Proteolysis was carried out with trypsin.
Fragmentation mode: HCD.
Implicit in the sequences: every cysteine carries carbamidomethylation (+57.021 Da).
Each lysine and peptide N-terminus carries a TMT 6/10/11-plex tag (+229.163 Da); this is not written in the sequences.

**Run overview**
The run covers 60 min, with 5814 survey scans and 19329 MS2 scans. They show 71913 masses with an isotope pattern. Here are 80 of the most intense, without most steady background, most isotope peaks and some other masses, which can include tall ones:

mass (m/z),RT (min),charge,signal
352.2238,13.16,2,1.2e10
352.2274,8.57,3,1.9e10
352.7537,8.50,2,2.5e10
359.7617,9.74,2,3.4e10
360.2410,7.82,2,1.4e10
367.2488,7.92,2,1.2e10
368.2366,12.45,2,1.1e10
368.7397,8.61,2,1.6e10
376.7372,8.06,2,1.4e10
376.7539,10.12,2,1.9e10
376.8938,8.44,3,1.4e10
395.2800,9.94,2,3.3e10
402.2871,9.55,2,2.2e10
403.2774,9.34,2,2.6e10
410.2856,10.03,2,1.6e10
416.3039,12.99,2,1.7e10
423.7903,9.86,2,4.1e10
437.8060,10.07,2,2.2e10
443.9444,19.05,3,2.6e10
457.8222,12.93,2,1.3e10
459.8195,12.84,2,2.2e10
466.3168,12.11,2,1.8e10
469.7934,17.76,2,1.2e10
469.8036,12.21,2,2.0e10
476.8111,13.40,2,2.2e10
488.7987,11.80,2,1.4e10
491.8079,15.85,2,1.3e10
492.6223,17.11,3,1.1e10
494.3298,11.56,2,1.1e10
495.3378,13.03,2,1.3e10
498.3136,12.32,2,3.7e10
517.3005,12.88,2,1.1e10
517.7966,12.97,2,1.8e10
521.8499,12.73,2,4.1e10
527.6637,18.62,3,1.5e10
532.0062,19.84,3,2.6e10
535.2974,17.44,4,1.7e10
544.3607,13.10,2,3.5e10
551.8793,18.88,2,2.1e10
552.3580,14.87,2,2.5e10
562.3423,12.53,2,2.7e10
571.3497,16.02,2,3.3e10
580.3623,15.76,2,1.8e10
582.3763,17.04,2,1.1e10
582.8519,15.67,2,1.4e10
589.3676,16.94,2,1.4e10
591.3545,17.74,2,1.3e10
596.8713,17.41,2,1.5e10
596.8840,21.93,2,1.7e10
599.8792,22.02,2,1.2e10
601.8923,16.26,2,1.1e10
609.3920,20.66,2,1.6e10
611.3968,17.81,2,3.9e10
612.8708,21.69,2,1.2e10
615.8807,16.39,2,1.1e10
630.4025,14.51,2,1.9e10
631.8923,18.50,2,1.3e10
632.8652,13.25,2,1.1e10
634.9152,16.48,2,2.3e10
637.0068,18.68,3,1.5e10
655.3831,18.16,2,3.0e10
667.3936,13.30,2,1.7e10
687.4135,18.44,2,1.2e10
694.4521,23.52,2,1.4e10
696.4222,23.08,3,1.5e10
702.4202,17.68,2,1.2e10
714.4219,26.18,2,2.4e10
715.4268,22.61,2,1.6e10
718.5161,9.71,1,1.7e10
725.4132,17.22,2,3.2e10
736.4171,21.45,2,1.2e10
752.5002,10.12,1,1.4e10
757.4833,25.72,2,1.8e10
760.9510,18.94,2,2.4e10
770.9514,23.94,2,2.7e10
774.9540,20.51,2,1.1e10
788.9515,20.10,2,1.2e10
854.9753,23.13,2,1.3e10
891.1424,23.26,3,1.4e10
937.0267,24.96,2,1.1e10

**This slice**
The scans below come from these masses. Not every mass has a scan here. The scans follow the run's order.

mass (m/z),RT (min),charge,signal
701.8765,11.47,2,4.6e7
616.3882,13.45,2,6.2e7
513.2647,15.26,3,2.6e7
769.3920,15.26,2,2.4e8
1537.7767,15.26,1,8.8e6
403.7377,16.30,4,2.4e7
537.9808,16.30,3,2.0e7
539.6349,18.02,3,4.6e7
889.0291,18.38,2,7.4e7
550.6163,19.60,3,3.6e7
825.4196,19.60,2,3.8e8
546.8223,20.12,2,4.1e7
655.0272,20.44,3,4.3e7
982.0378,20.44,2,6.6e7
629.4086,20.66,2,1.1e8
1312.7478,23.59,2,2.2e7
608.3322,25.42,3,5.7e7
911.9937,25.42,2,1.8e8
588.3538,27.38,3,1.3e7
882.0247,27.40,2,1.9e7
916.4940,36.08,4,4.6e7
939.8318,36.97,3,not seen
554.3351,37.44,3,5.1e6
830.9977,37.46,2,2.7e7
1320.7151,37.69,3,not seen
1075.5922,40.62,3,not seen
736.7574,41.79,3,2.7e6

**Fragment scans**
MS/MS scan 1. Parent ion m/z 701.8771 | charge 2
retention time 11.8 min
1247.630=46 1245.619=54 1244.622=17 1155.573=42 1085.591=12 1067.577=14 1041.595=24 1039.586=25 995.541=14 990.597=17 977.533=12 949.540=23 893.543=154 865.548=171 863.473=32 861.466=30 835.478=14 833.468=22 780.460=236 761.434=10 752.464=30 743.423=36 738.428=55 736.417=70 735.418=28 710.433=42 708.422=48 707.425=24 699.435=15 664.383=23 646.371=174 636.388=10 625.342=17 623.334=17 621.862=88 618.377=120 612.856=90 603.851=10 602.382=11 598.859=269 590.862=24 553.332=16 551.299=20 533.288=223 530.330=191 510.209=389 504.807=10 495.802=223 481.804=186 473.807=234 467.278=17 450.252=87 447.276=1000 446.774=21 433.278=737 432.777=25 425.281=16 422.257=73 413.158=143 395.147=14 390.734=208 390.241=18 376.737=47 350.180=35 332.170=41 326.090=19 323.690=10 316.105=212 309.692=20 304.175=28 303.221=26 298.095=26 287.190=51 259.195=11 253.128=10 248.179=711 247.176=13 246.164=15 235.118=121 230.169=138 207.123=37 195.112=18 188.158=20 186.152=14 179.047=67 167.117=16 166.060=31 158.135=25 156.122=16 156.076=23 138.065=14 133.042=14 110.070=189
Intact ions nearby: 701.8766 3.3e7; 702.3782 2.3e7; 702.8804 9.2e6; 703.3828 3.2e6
Fragment ions: nothing assigned
Best hit: unassigned

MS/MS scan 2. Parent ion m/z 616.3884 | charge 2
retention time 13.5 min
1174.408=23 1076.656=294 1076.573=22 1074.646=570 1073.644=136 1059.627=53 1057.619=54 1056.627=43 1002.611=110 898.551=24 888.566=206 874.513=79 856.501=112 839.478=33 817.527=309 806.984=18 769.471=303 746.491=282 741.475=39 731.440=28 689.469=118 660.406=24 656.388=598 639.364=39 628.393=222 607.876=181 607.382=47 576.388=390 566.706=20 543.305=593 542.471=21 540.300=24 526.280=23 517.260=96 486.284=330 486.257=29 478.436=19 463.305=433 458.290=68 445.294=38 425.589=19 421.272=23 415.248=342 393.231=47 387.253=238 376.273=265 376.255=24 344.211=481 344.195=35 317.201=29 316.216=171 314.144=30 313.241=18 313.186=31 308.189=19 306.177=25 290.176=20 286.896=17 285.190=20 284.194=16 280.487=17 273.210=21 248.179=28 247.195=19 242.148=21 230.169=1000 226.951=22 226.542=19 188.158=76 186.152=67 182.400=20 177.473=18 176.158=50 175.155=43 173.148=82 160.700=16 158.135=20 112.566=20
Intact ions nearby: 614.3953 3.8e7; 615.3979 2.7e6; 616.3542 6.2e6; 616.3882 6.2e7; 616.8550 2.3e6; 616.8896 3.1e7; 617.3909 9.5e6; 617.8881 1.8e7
Fragment ions: 376.273 -> y1+, 463.305 -> y2+, 576.388 -> y3+, 689.469 -> y4+, 746.491 -> y5+, 817.527 -> y6+, 888.566 -> y7+, 344.211 -> b1+, 415.248 -> b2+, 486.284 -> b3+, 543.305 -> b4+, 656.388 -> b5+, 769.471 -> b6+, 856.501 -> b7+, 445.294 -> y2-H2O+, 526.280 -> b4-NH3+, 639.364 -> b5-NH3+, 839.478 -> b7-NH3+, 316.216 -> a1+, 387.253 -> a2+, 458.290 -> a3+, 628.393 -> a5+, 741.475 -> a6+, 607.382 -> precursor-H2O++, 607.876 -> precursor-NH3++, 242.148 -> int AGI, 284.194 -> int GII, 313.186 -> int AAGI, 230.169 -> intact tag
Best hit: NAAGIISK
Confidence: 99%

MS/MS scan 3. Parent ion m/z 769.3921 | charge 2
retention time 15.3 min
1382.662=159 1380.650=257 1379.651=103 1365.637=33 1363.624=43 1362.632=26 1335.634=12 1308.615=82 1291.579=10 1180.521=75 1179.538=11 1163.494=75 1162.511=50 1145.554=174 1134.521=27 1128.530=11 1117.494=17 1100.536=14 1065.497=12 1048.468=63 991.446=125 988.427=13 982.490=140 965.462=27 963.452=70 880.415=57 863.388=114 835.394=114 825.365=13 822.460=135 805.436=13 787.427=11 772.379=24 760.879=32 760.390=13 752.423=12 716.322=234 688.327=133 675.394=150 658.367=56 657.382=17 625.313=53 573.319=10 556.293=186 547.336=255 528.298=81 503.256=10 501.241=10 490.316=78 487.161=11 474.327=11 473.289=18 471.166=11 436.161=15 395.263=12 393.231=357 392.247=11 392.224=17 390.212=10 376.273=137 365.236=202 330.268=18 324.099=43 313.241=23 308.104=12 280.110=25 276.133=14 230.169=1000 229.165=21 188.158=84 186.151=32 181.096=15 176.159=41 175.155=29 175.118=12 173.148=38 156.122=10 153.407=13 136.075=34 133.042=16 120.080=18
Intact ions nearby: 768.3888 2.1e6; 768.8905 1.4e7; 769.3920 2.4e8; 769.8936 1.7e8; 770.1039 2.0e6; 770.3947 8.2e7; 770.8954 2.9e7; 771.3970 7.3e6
Fragment ions: 376.273 -> y1+, 490.316 -> y2+, 547.336 -> y3+, 675.394 -> y4+, 822.460 -> y5+, 982.490 -> y6+, 1145.554 -> y7+, 393.231 -> b1+, 556.293 -> b2+, 716.322 -> b3+, 863.388 -> b4+, 991.446 -> b5+, 1048.468 -> b6+, 1162.511 -> b7+, 473.289 -> y2-NH3+, 657.382 -> y4-H2O+, 658.367 -> y4-NH3+, 805.436 -> y5-NH3+, 965.462 -> y6-NH3+, 1128.530 -> y7-NH3+, 365.236 -> a1+, 528.298 -> a2+, 688.327 -> a3+, 835.394 -> a4+, 963.452 -> a5+, 1134.521 -> a7+, 760.390 -> precursor-H2O++, 760.879 -> precursor-NH3++, 276.133 -> int FQ, 280.110 -> int CF-CO, 308.104 -> int CF, 324.099 -> int YC, 436.161 -> int CFQ, 471.166 -> int YCF, 120.080 -> immonium F, 133.042 -> immonium C(cam), 136.075 -> immonium Y, 230.169 -> intact tag
Best hit: YYCFQGNK
Confidence: 99%

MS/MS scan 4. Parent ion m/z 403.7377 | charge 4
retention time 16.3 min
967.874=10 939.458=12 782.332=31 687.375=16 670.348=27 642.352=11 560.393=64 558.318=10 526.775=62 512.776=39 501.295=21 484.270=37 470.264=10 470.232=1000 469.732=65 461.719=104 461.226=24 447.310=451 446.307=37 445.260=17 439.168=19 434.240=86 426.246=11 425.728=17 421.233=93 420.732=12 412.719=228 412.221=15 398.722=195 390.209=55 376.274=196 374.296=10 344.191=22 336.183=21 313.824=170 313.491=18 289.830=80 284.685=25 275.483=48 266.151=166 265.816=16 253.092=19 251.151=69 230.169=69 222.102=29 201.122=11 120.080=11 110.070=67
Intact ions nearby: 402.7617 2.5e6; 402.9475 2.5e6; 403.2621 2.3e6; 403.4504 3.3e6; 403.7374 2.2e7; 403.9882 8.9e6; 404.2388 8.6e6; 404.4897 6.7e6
Fragment ions: 376.274 -> y1+, 447.310 -> y2+, 560.393 -> y3+, 501.295 -> b2+, 251.151 -> b2++, 687.375 -> b3+, 344.191 -> b3++, 412.719 -> b4++, 275.483 -> b4+++, 939.458 -> b5+, 470.232 -> b5++, 313.824 -> b5+++, 526.775 -> b6++, 484.270 -> b2-NH3+, 670.348 -> b3-NH3+, 461.226 -> b5-H2O++, 461.719 -> b5-NH3++, 253.092 -> int HD, 439.168 -> int DWH, 110.070 -> immonium H, 230.169 -> intact tag
Best hit: RDWHDLIAK
Confidence: 99%

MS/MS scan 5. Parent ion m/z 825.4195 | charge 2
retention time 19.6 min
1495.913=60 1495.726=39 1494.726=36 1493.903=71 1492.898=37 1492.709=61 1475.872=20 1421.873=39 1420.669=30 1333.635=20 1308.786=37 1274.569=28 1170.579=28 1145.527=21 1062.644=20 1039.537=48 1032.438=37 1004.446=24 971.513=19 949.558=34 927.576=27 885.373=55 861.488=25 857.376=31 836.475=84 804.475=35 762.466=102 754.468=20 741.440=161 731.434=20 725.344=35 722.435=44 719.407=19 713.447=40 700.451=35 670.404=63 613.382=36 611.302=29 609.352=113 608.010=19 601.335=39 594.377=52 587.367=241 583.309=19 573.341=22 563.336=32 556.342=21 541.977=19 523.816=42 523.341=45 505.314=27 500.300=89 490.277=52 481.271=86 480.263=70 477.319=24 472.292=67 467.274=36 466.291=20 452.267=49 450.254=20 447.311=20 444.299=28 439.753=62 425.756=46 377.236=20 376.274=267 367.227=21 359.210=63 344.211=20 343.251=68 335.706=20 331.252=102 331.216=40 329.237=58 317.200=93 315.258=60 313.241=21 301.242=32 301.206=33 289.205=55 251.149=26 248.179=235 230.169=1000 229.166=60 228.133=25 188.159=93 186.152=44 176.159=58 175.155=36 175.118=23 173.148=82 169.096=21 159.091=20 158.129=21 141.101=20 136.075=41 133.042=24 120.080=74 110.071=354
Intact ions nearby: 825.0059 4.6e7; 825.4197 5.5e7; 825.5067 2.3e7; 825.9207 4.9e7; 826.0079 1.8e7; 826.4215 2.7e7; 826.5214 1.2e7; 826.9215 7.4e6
Fragment ions: 376.274 -> y1+, 505.314 -> y2+, 1039.537 -> y7+, 1170.579 -> y8+, 1333.635 -> y9+, 317.200 -> b1+, 480.263 -> b2+, 611.302 -> b3+, 725.344 -> b5+, 885.373 -> b6+, 1032.438 -> b7+, 1145.527 -> b8+, 1274.569 -> b9+, 289.205 -> a1+, 452.267 -> a2+, 583.309 -> a3+, 857.376 -> a6+, 1004.446 -> a7+, 120.080 -> immonium F, 133.042 -> immonium C(cam), 136.075 -> immonium Y, 230.169 -> intact tag
Best hit: SYMGGCFLEK
Confidence: 99%

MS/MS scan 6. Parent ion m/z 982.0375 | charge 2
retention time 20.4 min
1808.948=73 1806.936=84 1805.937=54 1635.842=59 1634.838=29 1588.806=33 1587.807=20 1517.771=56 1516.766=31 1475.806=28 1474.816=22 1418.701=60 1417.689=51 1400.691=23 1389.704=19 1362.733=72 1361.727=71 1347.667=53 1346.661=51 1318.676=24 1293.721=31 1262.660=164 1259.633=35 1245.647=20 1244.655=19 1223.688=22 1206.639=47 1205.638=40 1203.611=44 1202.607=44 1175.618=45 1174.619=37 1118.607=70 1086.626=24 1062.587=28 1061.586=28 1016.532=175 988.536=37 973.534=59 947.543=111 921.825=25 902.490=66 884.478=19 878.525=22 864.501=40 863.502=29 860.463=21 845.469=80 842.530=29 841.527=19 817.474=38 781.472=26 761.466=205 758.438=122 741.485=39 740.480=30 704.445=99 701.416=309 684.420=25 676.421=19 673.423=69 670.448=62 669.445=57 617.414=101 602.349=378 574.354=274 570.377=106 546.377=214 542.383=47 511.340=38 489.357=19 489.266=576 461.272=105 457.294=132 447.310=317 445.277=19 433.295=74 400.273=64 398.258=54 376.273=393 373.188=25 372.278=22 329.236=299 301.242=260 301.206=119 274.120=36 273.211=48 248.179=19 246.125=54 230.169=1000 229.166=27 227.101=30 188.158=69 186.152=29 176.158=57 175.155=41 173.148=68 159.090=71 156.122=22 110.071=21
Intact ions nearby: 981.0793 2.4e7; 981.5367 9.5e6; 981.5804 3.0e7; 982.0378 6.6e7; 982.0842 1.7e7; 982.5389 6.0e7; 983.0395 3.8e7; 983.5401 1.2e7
Fragment ions: 376.273 -> y1+, 447.310 -> y2+, 546.377 -> y3+, 617.414 -> y4+, 704.445 -> y5+, 761.466 -> y6+, 947.543 -> y7+, 1061.586 -> y8+, 1118.607 -> y9+, 1205.638 -> y10+, 1262.660 -> y11+, 1361.727 -> y12+, 1474.816 -> y13+, 1634.838 -> y14+, 329.236 -> b1+, 489.266 -> b2+, 602.349 -> b3+, 701.416 -> b4+, 758.438 -> b5+, 845.469 -> b6+, 902.490 -> b7+, 1016.532 -> b8+, 1202.607 -> b9+, 1259.633 -> b10+, 1346.661 -> b11+, 1417.689 -> b12+, 1516.766 -> b13+, 1587.807 -> b14+, 1244.655 -> y11-H2O+, 884.478 -> b7-H2O+, 301.242 -> a1+, 461.272 -> a2+, 574.354 -> a3+, 673.423 -> a4+, 817.474 -> a6+, 988.536 -> a8+, 1174.619 -> a9+, 1318.676 -> a11+, 1389.704 -> a12+, 246.125 -> int CI-CO, 274.120 -> int CI, 373.188 -> int CIV, 159.090 -> immonium W, 230.169 -> intact tag, 1062.587 -> y8+ iso1, 1175.618 -> a9+ iso1, 1203.611 -> b9+ iso1, 1206.639 -> y10+ iso1, 1347.667 -> b11+ iso1, 1362.733 -> y12+ iso1, 1418.701 -> b12+ iso1, 1517.771 -> b13+ iso1, 1588.806 -> b14+ iso1
Best hit: VCIVGSGNWGSAVAK
Confidence: 99%
Likely co-fragmented peptide: AVGIVATTGVSTEIGK (2+, m/z 981.08): 400.273 -> b2+, 433.295 -> y2+, 457.294 -> b3+, 570.377 -> b4+, 669.445 -> b5+, 740.480 -> b6+, 841.527 -> b7+, 863.502 -> y6+

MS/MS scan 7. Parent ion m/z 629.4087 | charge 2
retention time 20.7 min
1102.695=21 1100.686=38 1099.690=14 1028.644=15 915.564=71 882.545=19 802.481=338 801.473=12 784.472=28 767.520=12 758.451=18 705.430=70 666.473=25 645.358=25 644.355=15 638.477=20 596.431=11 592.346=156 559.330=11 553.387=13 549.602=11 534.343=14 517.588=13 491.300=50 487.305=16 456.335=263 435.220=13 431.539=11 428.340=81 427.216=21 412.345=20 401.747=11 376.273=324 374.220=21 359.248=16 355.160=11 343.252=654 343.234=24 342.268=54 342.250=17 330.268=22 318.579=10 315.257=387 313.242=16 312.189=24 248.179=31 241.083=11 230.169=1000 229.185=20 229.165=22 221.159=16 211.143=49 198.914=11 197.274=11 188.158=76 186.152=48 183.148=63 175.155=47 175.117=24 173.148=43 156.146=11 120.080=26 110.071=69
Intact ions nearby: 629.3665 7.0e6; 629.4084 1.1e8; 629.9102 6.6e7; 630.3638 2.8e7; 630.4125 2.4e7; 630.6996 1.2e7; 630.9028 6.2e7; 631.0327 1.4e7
Fragment ions: 376.273 -> y1+, 491.300 -> y2+, 592.346 -> y3+, 705.430 -> y4+, 802.481 -> y5+, 401.747 -> y5++, 915.564 -> y6+, 343.252 -> b1+, 456.335 -> b2+, 553.387 -> b3+, 666.473 -> b4+, 767.520 -> b5+, 882.545 -> b6+, 359.248 -> y1-NH3+, 784.472 -> y5-H2O+, 315.257 -> a1+, 428.340 -> a2+, 638.477 -> a4+, 183.148 -> int LP-CO, 211.143 -> int LP, 312.189 -> int PLT, 427.216 -> int PLTD, 230.169 -> intact tag
Best hit: LLPLTDK
Confidence: 99%

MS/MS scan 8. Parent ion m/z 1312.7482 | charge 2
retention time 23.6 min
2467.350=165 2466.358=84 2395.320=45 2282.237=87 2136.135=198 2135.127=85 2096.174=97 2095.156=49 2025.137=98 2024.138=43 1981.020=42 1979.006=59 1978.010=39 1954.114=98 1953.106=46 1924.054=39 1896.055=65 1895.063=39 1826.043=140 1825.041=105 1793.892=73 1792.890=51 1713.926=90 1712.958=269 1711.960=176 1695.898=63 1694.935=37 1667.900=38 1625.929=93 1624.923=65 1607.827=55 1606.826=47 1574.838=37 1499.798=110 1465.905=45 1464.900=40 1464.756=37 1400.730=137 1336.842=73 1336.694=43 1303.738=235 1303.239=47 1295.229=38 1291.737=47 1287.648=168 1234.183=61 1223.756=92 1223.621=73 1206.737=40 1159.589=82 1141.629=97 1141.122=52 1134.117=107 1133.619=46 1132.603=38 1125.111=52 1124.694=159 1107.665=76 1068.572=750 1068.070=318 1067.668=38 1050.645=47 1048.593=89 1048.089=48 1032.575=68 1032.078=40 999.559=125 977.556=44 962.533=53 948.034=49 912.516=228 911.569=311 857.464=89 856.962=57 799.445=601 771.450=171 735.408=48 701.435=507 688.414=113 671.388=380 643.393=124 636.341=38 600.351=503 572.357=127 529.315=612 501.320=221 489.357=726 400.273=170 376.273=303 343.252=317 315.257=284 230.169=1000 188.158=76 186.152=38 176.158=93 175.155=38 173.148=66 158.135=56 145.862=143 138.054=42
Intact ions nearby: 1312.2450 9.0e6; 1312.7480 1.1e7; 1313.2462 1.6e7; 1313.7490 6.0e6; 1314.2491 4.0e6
Fragment ions: 376.273 -> y1+, 489.357 -> y2+, 701.435 -> y4+, 911.569 -> y6+, 1067.668 -> y7+, 1124.694 -> y8+, 1223.756 -> y9+, 1336.842 -> y10+, 1464.900 -> y11+, 1624.923 -> y12+, 1711.960 -> y13+, 1825.041 -> y14+, 1953.106 -> y15+, 2024.138 -> y16+, 2095.156 -> y17+, 1048.089 -> y17++, 1141.122 -> y19++, 343.252 -> b1+, 400.273 -> b2+, 529.315 -> b3+, 600.351 -> b4+, 671.388 -> b5+, 799.445 -> b6+, 999.559 -> b8+, 1159.589 -> b9+, 1287.648 -> b10+, 1400.730 -> b11+, 1499.798 -> b12+, 856.962 -> b14++, 2135.127 -> b18+, 1068.070 -> b18++, 1050.645 -> y7-NH3+, 1107.665 -> y8-NH3+, 1206.737 -> y9-NH3+, 1132.603 -> y19-NH3++, 1695.898 -> b14-NH3+, 315.257 -> a1+, 501.320 -> a3+, 572.357 -> a4+, 643.393 -> a5+, 771.450 -> a6+, 1303.239 -> precursor-H2O++, 1303.738 -> precursor-NH3++, 230.169 -> intact tag, 857.464 -> b14++ iso1, 1048.593 -> y17++ iso1, 1068.572 -> b18++ iso1, 1141.629 -> y19++ iso1, 1465.905 -> y11+ iso1, 1625.929 -> y12+ iso1, 1712.958 -> y13+ iso1, 1826.043 -> y14+ iso1, 1954.114 -> y15+ iso1, 2025.137 -> y16+ iso1, 2096.174 -> y17+ iso1, 2136.135 -> b18+ iso1
Best hit: LGEAAQLSCQIVGRPLPDIK via the M+1 peak
Confidence: 99%

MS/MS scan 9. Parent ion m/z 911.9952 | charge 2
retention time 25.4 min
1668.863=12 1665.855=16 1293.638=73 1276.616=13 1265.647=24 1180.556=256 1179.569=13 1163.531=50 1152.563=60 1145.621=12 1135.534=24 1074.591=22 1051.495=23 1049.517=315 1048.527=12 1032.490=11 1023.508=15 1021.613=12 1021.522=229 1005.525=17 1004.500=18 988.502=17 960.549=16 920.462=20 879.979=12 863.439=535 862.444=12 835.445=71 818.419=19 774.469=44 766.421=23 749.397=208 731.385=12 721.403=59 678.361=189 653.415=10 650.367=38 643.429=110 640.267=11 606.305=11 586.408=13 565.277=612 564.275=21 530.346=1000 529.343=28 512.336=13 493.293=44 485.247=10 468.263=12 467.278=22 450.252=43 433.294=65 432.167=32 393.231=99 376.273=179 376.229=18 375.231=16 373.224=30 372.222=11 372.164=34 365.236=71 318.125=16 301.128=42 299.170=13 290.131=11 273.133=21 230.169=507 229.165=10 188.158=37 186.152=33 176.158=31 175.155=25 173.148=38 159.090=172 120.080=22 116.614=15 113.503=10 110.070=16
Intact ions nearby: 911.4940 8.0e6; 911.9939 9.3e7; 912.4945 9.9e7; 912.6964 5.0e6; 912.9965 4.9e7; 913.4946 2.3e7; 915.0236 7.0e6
Fragment ions: 376.273 -> y1+, 433.294 -> y2+, 530.346 -> y3+, 643.429 -> y4+, 774.469 -> y5+, 960.549 -> y6+, 1074.591 -> y7+, 1145.621 -> y8+, 393.231 -> b1+, 450.252 -> b2+, 565.277 -> b3+, 678.361 -> b4+, 749.397 -> b5+, 863.439 -> b6+, 1049.517 -> b7+, 1180.556 -> b8+, 1293.638 -> b9+, 512.336 -> y3-H2O+, 731.385 -> b5-H2O+, 1032.490 -> b7-NH3+, 1163.531 -> b8-NH3+, 1276.616 -> b9-NH3+, 365.236 -> a1+, 650.367 -> a4+, 721.403 -> a5+, 835.445 -> a6+, 1021.522 -> a7+, 1152.563 -> a8+, 1265.647 -> a9+, 273.133 -> int NW-CO, 290.131 -> int WM-CO, 299.170 -> int LAN, 301.128 -> int NW, 318.125 -> int WM, 372.164 -> int ANW, 432.167 -> int NWM, 485.247 -> int LANW, 159.090 -> immonium W, 230.169 -> intact tag
Best hit: YGDLANWMIPGK
Confidence: 99%

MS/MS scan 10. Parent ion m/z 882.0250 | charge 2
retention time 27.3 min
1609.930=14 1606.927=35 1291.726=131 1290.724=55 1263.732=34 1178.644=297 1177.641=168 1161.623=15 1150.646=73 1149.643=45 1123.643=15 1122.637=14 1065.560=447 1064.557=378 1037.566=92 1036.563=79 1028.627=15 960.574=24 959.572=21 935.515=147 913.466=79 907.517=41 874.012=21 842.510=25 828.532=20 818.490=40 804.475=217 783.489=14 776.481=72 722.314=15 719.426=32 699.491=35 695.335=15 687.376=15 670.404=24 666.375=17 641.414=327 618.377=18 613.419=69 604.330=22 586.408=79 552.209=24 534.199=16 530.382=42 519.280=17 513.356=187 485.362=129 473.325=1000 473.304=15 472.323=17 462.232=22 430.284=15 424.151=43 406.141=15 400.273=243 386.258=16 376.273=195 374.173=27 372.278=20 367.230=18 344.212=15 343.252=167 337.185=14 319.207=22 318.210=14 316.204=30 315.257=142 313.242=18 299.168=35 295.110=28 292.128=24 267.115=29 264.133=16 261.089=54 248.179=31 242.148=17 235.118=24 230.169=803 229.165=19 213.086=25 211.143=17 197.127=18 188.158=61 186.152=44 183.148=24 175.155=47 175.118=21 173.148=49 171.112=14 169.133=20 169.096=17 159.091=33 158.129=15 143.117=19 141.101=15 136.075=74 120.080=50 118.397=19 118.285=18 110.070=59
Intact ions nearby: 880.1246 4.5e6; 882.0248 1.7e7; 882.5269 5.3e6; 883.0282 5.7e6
Fragment ions: 376.273 -> y1+, 473.325 -> y2+, 586.408 -> y3+, 699.491 -> y4+, 828.532 -> y5+, 959.572 -> y6+, 1122.637 -> y7+, 343.252 -> b1+, 400.273 -> b2+, 513.356 -> b3+, 641.414 -> b4+, 804.475 -> b5+, 935.515 -> b6+, 1064.557 -> b7+, 1177.641 -> b8+, 1290.724 -> b9+, 315.257 -> a1+, 372.278 -> a2+, 485.362 -> a3+, 613.419 -> a4+, 776.481 -> a5+, 907.517 -> a6+, 1036.563 -> a7+, 1149.643 -> a8+, 143.117 -> int GL-CO, 171.112 -> int GL, 183.148 -> int IP-CO, 211.143 -> int IP, 242.148 -> int LQ, 261.089 -> int ME, 264.133 -> int QY-CO, 267.115 -> int YM-CO, 292.128 -> int QY, 295.110 -> int YM, 299.168 -> int GLQ, 374.173 -> int MEL, 406.141 -> int YME-H2O, 424.151 -> int YME, 462.232 -> int GLQY, 552.209 -> int QYME, 136.075 -> immonium Y, 230.169 -> intact tag, 960.574 -> y6+ iso1, 1037.566 -> a7+ iso1, 1065.560 -> b7+ iso1, 1123.643 -> y7+ iso1
Best hit: LGLQYMELIPK
Confidence: 99%

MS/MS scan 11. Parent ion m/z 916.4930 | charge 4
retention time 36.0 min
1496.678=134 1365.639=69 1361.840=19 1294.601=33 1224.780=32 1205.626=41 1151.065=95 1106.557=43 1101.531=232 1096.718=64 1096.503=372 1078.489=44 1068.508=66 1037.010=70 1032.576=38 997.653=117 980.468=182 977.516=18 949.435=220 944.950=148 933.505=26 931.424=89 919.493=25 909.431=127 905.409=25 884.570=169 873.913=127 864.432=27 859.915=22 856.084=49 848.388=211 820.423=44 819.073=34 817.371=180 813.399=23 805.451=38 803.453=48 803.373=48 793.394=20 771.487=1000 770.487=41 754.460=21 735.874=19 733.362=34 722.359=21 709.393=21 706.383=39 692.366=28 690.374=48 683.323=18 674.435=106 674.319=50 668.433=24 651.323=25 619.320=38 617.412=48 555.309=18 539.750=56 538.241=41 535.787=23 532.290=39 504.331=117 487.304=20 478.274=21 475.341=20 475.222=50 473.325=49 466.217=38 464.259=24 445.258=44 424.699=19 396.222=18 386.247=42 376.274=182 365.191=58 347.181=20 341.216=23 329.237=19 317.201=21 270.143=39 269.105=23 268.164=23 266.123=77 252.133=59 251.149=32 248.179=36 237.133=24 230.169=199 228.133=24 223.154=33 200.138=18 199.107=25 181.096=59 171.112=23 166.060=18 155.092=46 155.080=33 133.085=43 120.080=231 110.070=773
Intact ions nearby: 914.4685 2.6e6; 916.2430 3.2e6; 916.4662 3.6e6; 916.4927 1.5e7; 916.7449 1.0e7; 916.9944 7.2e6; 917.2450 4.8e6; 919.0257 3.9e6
Fragment ions: 376.274 -> y1+, 504.331 -> y2+, 617.412 -> y3+, 674.435 -> y4+, 771.487 -> y5+, 386.247 -> y5++, 884.570 -> y6+, 997.653 -> y7+, 1096.718 -> y8+, 1224.780 -> y9+, 1361.840 -> y10+, 317.201 -> b1+, 445.258 -> b2+, 532.290 -> b3+, 619.320 -> b4+, 733.362 -> b5+, 848.388 -> b6+, 949.435 -> b7+, 1096.503 -> b8+, 1294.601 -> b10+, 1365.639 -> b11+, 1496.678 -> b12+, 817.371 -> b13++, 873.913 -> b14++, 909.431 -> b15++, 944.950 -> b16++, 980.468 -> b17++, 1037.010 -> b18++, 1101.531 -> b19++, 1151.065 -> b20++, 813.399 -> b21+++, 856.084 -> b22+++, 487.304 -> y2-NH3+, 754.460 -> y5-NH3+, 931.424 -> b7-H2O+, 1078.489 -> b8-H2O+, 1068.508 -> a8+, 155.080 -> int PG, 171.112 -> int GL, 181.096 -> int PT-H2O, 199.107 -> int PT, 200.138 -> int QV-CO, 223.154 -> int HI-CO, 228.133 -> int QV, 237.133 -> int VH, 251.149 -> int HI, 252.133 -> int PTA-H2O, 266.123 -> int HQ, 268.164 -> int LPG, 269.105 -> int MH, 270.143 -> int PTA, 341.216 -> int QVL, 365.191 -> int VHQ, 396.222 -> int PGLQ, 464.259 -> int VHQV, 478.274 -> int HQVL, 538.241 -> int PTAMH, 651.323 -> int PTAMHI, 110.070 -> immonium H, 120.080 -> immonium F, 230.169 -> intact tag
Best hit: SQSSNDTFPTAMHIAAALEVHQVLLPGLQK via the M+1 peak
Confidence: 80%
Other possibilities: SQSSNDTFPTAMHIAAAIEVHEVLLPGLQK (confidence 5%)

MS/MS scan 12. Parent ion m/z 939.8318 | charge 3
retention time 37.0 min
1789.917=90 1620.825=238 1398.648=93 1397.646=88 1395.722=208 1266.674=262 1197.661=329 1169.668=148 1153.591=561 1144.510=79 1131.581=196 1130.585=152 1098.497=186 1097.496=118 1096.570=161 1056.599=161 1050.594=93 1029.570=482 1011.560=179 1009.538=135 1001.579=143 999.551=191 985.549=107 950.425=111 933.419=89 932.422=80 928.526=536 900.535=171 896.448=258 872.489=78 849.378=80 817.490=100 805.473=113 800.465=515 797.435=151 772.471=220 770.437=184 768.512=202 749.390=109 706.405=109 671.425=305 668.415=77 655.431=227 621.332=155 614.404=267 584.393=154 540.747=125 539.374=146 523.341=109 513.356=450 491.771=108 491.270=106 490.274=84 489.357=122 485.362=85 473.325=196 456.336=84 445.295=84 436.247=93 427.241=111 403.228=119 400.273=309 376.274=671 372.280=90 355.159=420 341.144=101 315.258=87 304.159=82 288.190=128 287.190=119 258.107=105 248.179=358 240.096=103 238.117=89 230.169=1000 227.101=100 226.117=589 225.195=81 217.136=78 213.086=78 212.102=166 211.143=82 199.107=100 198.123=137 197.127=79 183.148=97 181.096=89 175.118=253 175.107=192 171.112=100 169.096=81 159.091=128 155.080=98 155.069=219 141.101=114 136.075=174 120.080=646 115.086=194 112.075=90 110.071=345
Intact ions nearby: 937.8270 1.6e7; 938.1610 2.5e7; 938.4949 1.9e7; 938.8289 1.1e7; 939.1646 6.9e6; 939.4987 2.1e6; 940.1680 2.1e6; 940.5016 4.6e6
Fragment ions: 175.118 -> y1+, 304.159 -> y2+, 403.228 -> y3+, 621.332 -> y5+, 749.390 -> y6+, 896.448 -> y7+, 1009.538 -> y8+, 1096.570 -> y9+, 1153.591 -> y10+, 1266.674 -> y11+, 1395.722 -> y12+, 1620.825 -> y14+, 287.190 -> b1+, 400.273 -> b2+, 513.356 -> b3+, 614.404 -> b4+, 671.425 -> b5+, 800.465 -> b6+, 928.526 -> b7+, 1029.570 -> b8+, 1197.661 -> b10+, 1011.560 -> b8-H2O+, 372.280 -> a2+, 485.362 -> a3+, 772.471 -> a6+, 900.535 -> a7+, 1001.579 -> a8+, 1169.668 -> a10+, 355.159 -> int PQE, 120.080 -> immonium F, 230.169 -> intact tag
Best hit: GLLTGEQTPAPQELGSLFQAFVER
Confidence: 99%

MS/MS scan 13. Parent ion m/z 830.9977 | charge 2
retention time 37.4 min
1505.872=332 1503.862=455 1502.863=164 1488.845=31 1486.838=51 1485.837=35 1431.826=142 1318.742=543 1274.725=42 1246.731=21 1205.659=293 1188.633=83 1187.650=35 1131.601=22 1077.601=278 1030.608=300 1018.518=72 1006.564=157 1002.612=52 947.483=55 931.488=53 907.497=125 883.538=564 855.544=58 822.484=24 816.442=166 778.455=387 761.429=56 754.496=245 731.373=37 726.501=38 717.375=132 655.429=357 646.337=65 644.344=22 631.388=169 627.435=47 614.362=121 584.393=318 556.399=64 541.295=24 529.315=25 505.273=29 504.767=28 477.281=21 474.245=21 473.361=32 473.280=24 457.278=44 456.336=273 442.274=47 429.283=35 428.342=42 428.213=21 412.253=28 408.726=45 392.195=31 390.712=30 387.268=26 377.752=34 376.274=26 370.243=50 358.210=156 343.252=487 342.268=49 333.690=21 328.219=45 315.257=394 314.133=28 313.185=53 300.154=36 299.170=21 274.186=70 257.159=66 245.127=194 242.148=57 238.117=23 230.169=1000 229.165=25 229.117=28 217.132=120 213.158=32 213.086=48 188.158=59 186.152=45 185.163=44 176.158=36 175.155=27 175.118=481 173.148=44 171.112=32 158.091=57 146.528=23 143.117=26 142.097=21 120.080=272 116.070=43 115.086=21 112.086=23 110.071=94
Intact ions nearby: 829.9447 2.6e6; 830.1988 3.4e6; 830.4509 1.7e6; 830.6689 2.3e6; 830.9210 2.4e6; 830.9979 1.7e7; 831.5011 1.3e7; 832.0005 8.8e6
Fragment ions: 175.118 -> y1+, 274.186 -> y2+, 387.268 -> y3+, 631.388 -> y5+, 778.455 -> y6+, 907.497 -> y7+, 1006.564 -> y8+, 1077.601 -> y9+, 1205.659 -> y10+, 1318.742 -> y11+, 343.252 -> b1+, 456.336 -> b2+, 584.393 -> b3+, 655.429 -> b4+, 754.496 -> b5+, 883.538 -> b6+, 1030.608 -> b7+, 1274.725 -> b9+, 158.091 -> y1-NH3+, 257.159 -> y2-NH3+, 370.243 -> y3-NH3+, 614.362 -> y5-NH3+, 761.429 -> y6-NH3+, 1187.650 -> y10-H2O+, 1188.633 -> y10-NH3+, 315.257 -> a1+, 428.342 -> a2+, 556.399 -> a3+, 627.435 -> a4+, 726.501 -> a5+, 855.544 -> a6+, 1002.612 -> a7+, 1246.731 -> a9+, 822.484 -> precursor-NH3++, 143.117 -> int AV-CO, 171.112 -> int AV, 185.163 -> int LV-CO, 213.158 -> int LV, 217.132 -> int FP-CO, 229.117 -> int VE, 242.148 -> int LQ, 245.127 -> int FP, 299.170 -> int QAV, 300.154 -> int AVE, 313.185 -> int LQA, 358.210 -> int PFL, 392.195 -> int FPF, 412.253 -> int LQAV, 428.213 -> int QAVE, 457.278 -> int PFLV, 112.086 -> immonium R-NH3, 120.080 -> immonium F, 230.169 -> intact tag
Best hit: ILQAVEFPFLVR
Confidence: 99%

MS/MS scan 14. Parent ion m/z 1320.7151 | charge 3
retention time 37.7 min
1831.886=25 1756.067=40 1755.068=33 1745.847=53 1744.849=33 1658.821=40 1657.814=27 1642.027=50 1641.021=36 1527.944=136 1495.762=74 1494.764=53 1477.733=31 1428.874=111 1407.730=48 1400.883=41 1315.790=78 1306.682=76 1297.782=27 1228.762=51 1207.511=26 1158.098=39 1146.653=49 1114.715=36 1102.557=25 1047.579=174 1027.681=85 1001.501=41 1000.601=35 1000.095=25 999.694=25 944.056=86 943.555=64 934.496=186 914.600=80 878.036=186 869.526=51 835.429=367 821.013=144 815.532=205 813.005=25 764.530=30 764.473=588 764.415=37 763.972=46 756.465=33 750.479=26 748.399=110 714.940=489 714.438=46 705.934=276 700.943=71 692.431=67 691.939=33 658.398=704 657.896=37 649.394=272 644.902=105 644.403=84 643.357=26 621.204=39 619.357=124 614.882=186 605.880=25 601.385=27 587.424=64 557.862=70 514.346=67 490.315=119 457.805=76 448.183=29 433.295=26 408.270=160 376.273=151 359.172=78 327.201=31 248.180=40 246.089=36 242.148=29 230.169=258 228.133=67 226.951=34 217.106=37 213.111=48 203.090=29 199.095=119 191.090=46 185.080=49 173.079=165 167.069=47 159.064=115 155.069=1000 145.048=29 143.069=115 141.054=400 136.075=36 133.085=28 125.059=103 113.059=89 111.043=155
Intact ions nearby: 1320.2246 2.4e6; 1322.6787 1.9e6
Fragment ions: 376.273 -> y1+, 490.315 -> y2+, 619.357 -> y3+, 748.399 -> y4+, 835.429 -> y5+, 934.496 -> y6+, 1047.579 -> y7+, 1146.653 -> y8+, 1306.682 -> y9+, 1407.730 -> y10+, 1494.764 -> y11+, 1657.814 -> y12+, 1744.849 -> y13+, 1831.886 -> y14+, 587.424 -> b1+, 815.532 -> b3+, 408.270 -> b3++, 914.600 -> b4+, 457.805 -> b4++, 1027.681 -> b5+, 514.346 -> b5++, 1114.715 -> b6+, 557.862 -> b6++, 1228.762 -> b7+, 614.882 -> b7++, 1315.790 -> b8+, 658.398 -> b8++, 1428.874 -> b9+, 714.940 -> b9++, 1527.944 -> b10+, 764.473 -> b10++, 1641.021 -> b11+, 821.013 -> b11++, 1755.068 -> b12+, 878.036 -> b12++, 943.555 -> b13++, 1000.095 -> b14++, 1477.733 -> y11-NH3+, 605.880 -> b7-H2O++, 1297.782 -> b8-H2O+, 649.394 -> b8-H2O++, 705.934 -> b9-H2O++, 869.526 -> b12-NH3++, 999.694 -> a5+, 1400.883 -> a9+, 228.133 -> int IN, 242.148 -> int LQ, 246.089 -> int NM, 327.201 -> int VIN, 359.172 -> int INM, 448.183 -> int STCV, 136.075 -> immonium Y, 230.169 -> intact tag, 944.056 -> b13++ iso1, 1000.601 -> b14++ iso1, 1495.762 -> y11+ iso1, 1642.027 -> b11+ iso1, 1658.821 -> y12+ iso1, 1745.847 -> y13+ iso1, 1756.067 -> b12+ iso1
Best hit: KLDVLSNSLVINMLQSSYSTCVLVSEENK via the M+2 peak
Confidence: 99%

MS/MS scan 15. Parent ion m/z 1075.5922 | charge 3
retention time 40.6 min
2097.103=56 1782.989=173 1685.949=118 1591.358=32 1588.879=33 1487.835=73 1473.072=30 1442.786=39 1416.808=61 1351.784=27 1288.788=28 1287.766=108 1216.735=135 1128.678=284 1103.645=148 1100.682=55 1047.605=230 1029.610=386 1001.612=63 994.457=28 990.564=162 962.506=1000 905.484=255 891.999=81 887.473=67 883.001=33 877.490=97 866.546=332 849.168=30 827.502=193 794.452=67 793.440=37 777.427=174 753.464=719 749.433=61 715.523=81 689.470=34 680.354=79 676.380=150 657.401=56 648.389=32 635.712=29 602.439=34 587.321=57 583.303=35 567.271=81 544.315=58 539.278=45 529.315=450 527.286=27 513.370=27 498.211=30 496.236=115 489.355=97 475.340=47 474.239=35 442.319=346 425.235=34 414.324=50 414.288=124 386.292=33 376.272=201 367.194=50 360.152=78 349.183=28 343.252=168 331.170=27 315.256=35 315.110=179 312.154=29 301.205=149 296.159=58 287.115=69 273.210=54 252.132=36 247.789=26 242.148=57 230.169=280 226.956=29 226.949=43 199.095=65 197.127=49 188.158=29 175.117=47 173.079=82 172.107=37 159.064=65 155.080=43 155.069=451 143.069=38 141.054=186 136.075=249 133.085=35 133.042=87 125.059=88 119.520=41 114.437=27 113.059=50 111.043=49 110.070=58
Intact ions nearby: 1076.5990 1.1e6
Fragment ions: 175.117 -> y1+, 544.315 -> y4+, 657.401 -> y5+, 827.502 -> y7+, 990.564 -> y8+, 1103.645 -> y9+, 1216.735 -> y10+, 1287.766 -> y11+, 1416.808 -> y12+, 1487.835 -> y13+, 1588.879 -> y14+, 1685.949 -> y15+, 1782.989 -> y16+, 891.999 -> y16++, 2097.103 -> y19+, 343.252 -> b1+, 442.319 -> b2+, 753.464 -> b5+, 866.546 -> b6+, 1029.610 -> b7+, 1128.678 -> b8+, 1442.786 -> b11+, 527.286 -> y4-NH3+, 883.001 -> y16-H2O++, 315.256 -> a1+, 414.324 -> a2+, 1001.612 -> a7+, 1100.682 -> a8+, 296.159 -> int PPT, 312.154 -> int PVD, 315.110 -> int PGC, 367.194 -> int PPTA, 425.235 -> int PVDI, 496.236 -> int PPTAE, 567.271 -> int PPTAEA, 583.303 -> int PTAEAL, 133.042 -> immonium C(cam), 136.075 -> immonium Y, 230.169 -> intact tag
Best hit: IVPVDIYVPGCPPTAEALLYGILQLQR
Confidence: 99%

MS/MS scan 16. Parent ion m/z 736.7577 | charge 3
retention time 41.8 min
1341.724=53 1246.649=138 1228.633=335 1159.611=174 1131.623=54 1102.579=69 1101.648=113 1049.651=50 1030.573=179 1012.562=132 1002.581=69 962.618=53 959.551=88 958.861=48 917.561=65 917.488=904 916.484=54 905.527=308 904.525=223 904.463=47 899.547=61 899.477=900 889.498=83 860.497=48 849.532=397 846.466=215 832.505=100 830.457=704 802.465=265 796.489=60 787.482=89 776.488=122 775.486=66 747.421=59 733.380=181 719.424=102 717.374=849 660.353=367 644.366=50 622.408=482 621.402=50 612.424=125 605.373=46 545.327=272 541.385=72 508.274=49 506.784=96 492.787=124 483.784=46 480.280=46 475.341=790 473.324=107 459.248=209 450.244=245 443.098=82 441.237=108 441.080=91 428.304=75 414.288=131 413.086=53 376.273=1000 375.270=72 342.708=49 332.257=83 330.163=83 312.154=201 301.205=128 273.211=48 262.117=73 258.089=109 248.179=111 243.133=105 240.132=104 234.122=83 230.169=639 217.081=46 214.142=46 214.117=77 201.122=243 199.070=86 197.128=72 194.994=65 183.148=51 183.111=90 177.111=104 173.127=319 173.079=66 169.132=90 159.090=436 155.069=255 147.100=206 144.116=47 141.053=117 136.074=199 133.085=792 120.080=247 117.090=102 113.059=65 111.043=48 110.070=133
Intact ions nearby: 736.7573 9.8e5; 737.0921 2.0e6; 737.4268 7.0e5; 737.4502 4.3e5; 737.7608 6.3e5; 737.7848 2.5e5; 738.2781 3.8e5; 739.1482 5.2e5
Fragment ions: 376.273 -> y1+, 475.341 -> y2+, 622.408 -> y3+, 849.532 -> y5+, 962.618 -> y6+, 1049.651 -> y7+, 301.205 -> b1+, 414.288 -> b2+, 545.327 -> b3+, 660.353 -> b4+, 717.374 -> b5+, 830.457 -> b6+, 917.488 -> b7+, 1030.573 -> b8+, 1159.611 -> b9+, 1246.649 -> b10+, 719.424 -> y4-NH3+, 832.505 -> y5-NH3+, 899.477 -> b7-H2O+, 1012.562 -> b8-H2O+, 1228.633 -> b10-H2O+, 1341.724 -> b11-H2O+, 273.211 -> a1+, 802.465 -> a6+, 889.498 -> a7+, 1002.581 -> a8+, 1131.623 -> a9+, 173.127 -> int LS-CO, 183.111 -> int LS-H2O, 199.070 -> int ES-H2O, 201.122 -> int LS, 217.081 -> int ES, 234.122 -> int NF-CO, 243.133 -> int LE, 262.117 -> int NF, 312.154 -> int SLE-H2O, 330.163 -> int SLE, 120.080 -> immonium F, 230.169 -> intact tag
Best hit: ALMDGLSLESLLNFVK
Confidence: 99%

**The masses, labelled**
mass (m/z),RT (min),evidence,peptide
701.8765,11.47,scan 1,unassigned
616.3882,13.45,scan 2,NAAGIISK
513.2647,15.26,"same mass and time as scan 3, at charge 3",YYCFQGNK
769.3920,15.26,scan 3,YYCFQGNK
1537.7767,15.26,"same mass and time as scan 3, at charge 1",YYCFQGNK
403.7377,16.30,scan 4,RDWHDLIAK
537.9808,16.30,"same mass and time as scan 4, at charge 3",RDWHDLIAK
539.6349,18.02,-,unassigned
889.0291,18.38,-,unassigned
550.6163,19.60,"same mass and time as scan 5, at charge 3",SYMGGCFLEK
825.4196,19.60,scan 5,SYMGGCFLEK
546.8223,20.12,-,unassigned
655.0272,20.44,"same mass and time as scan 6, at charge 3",VCIVGSGNWGSAVAK
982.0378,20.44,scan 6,VCIVGSGNWGSAVAK
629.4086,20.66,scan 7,LLPLTDK
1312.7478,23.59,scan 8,LGEAAQLSCQIVGRPLPDIK via the M+1 peak
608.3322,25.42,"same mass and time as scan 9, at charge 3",YGDLANWMIPGK
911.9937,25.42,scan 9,YGDLANWMIPGK
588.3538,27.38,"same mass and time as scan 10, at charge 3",LGLQYMELIPK
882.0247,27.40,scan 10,LGLQYMELIPK
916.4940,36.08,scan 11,SQSSNDTFPTAMHIAAALEVHQVLLPGLQK via the M+1 peak (uncertain)
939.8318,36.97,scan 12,GLLTGEQTPAPQELGSLFQAFVER
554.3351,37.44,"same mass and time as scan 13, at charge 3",ILQAVEFPFLVR
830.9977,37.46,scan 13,ILQAVEFPFLVR
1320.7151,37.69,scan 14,KLDVLSNSLVINMLQSSYSTCVLVSEENK via the M+2 peak
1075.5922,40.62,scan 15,IVPVDIYVPGCPPTAEALLYGILQLQR
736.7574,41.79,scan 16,ALMDGLSLESLLNFVK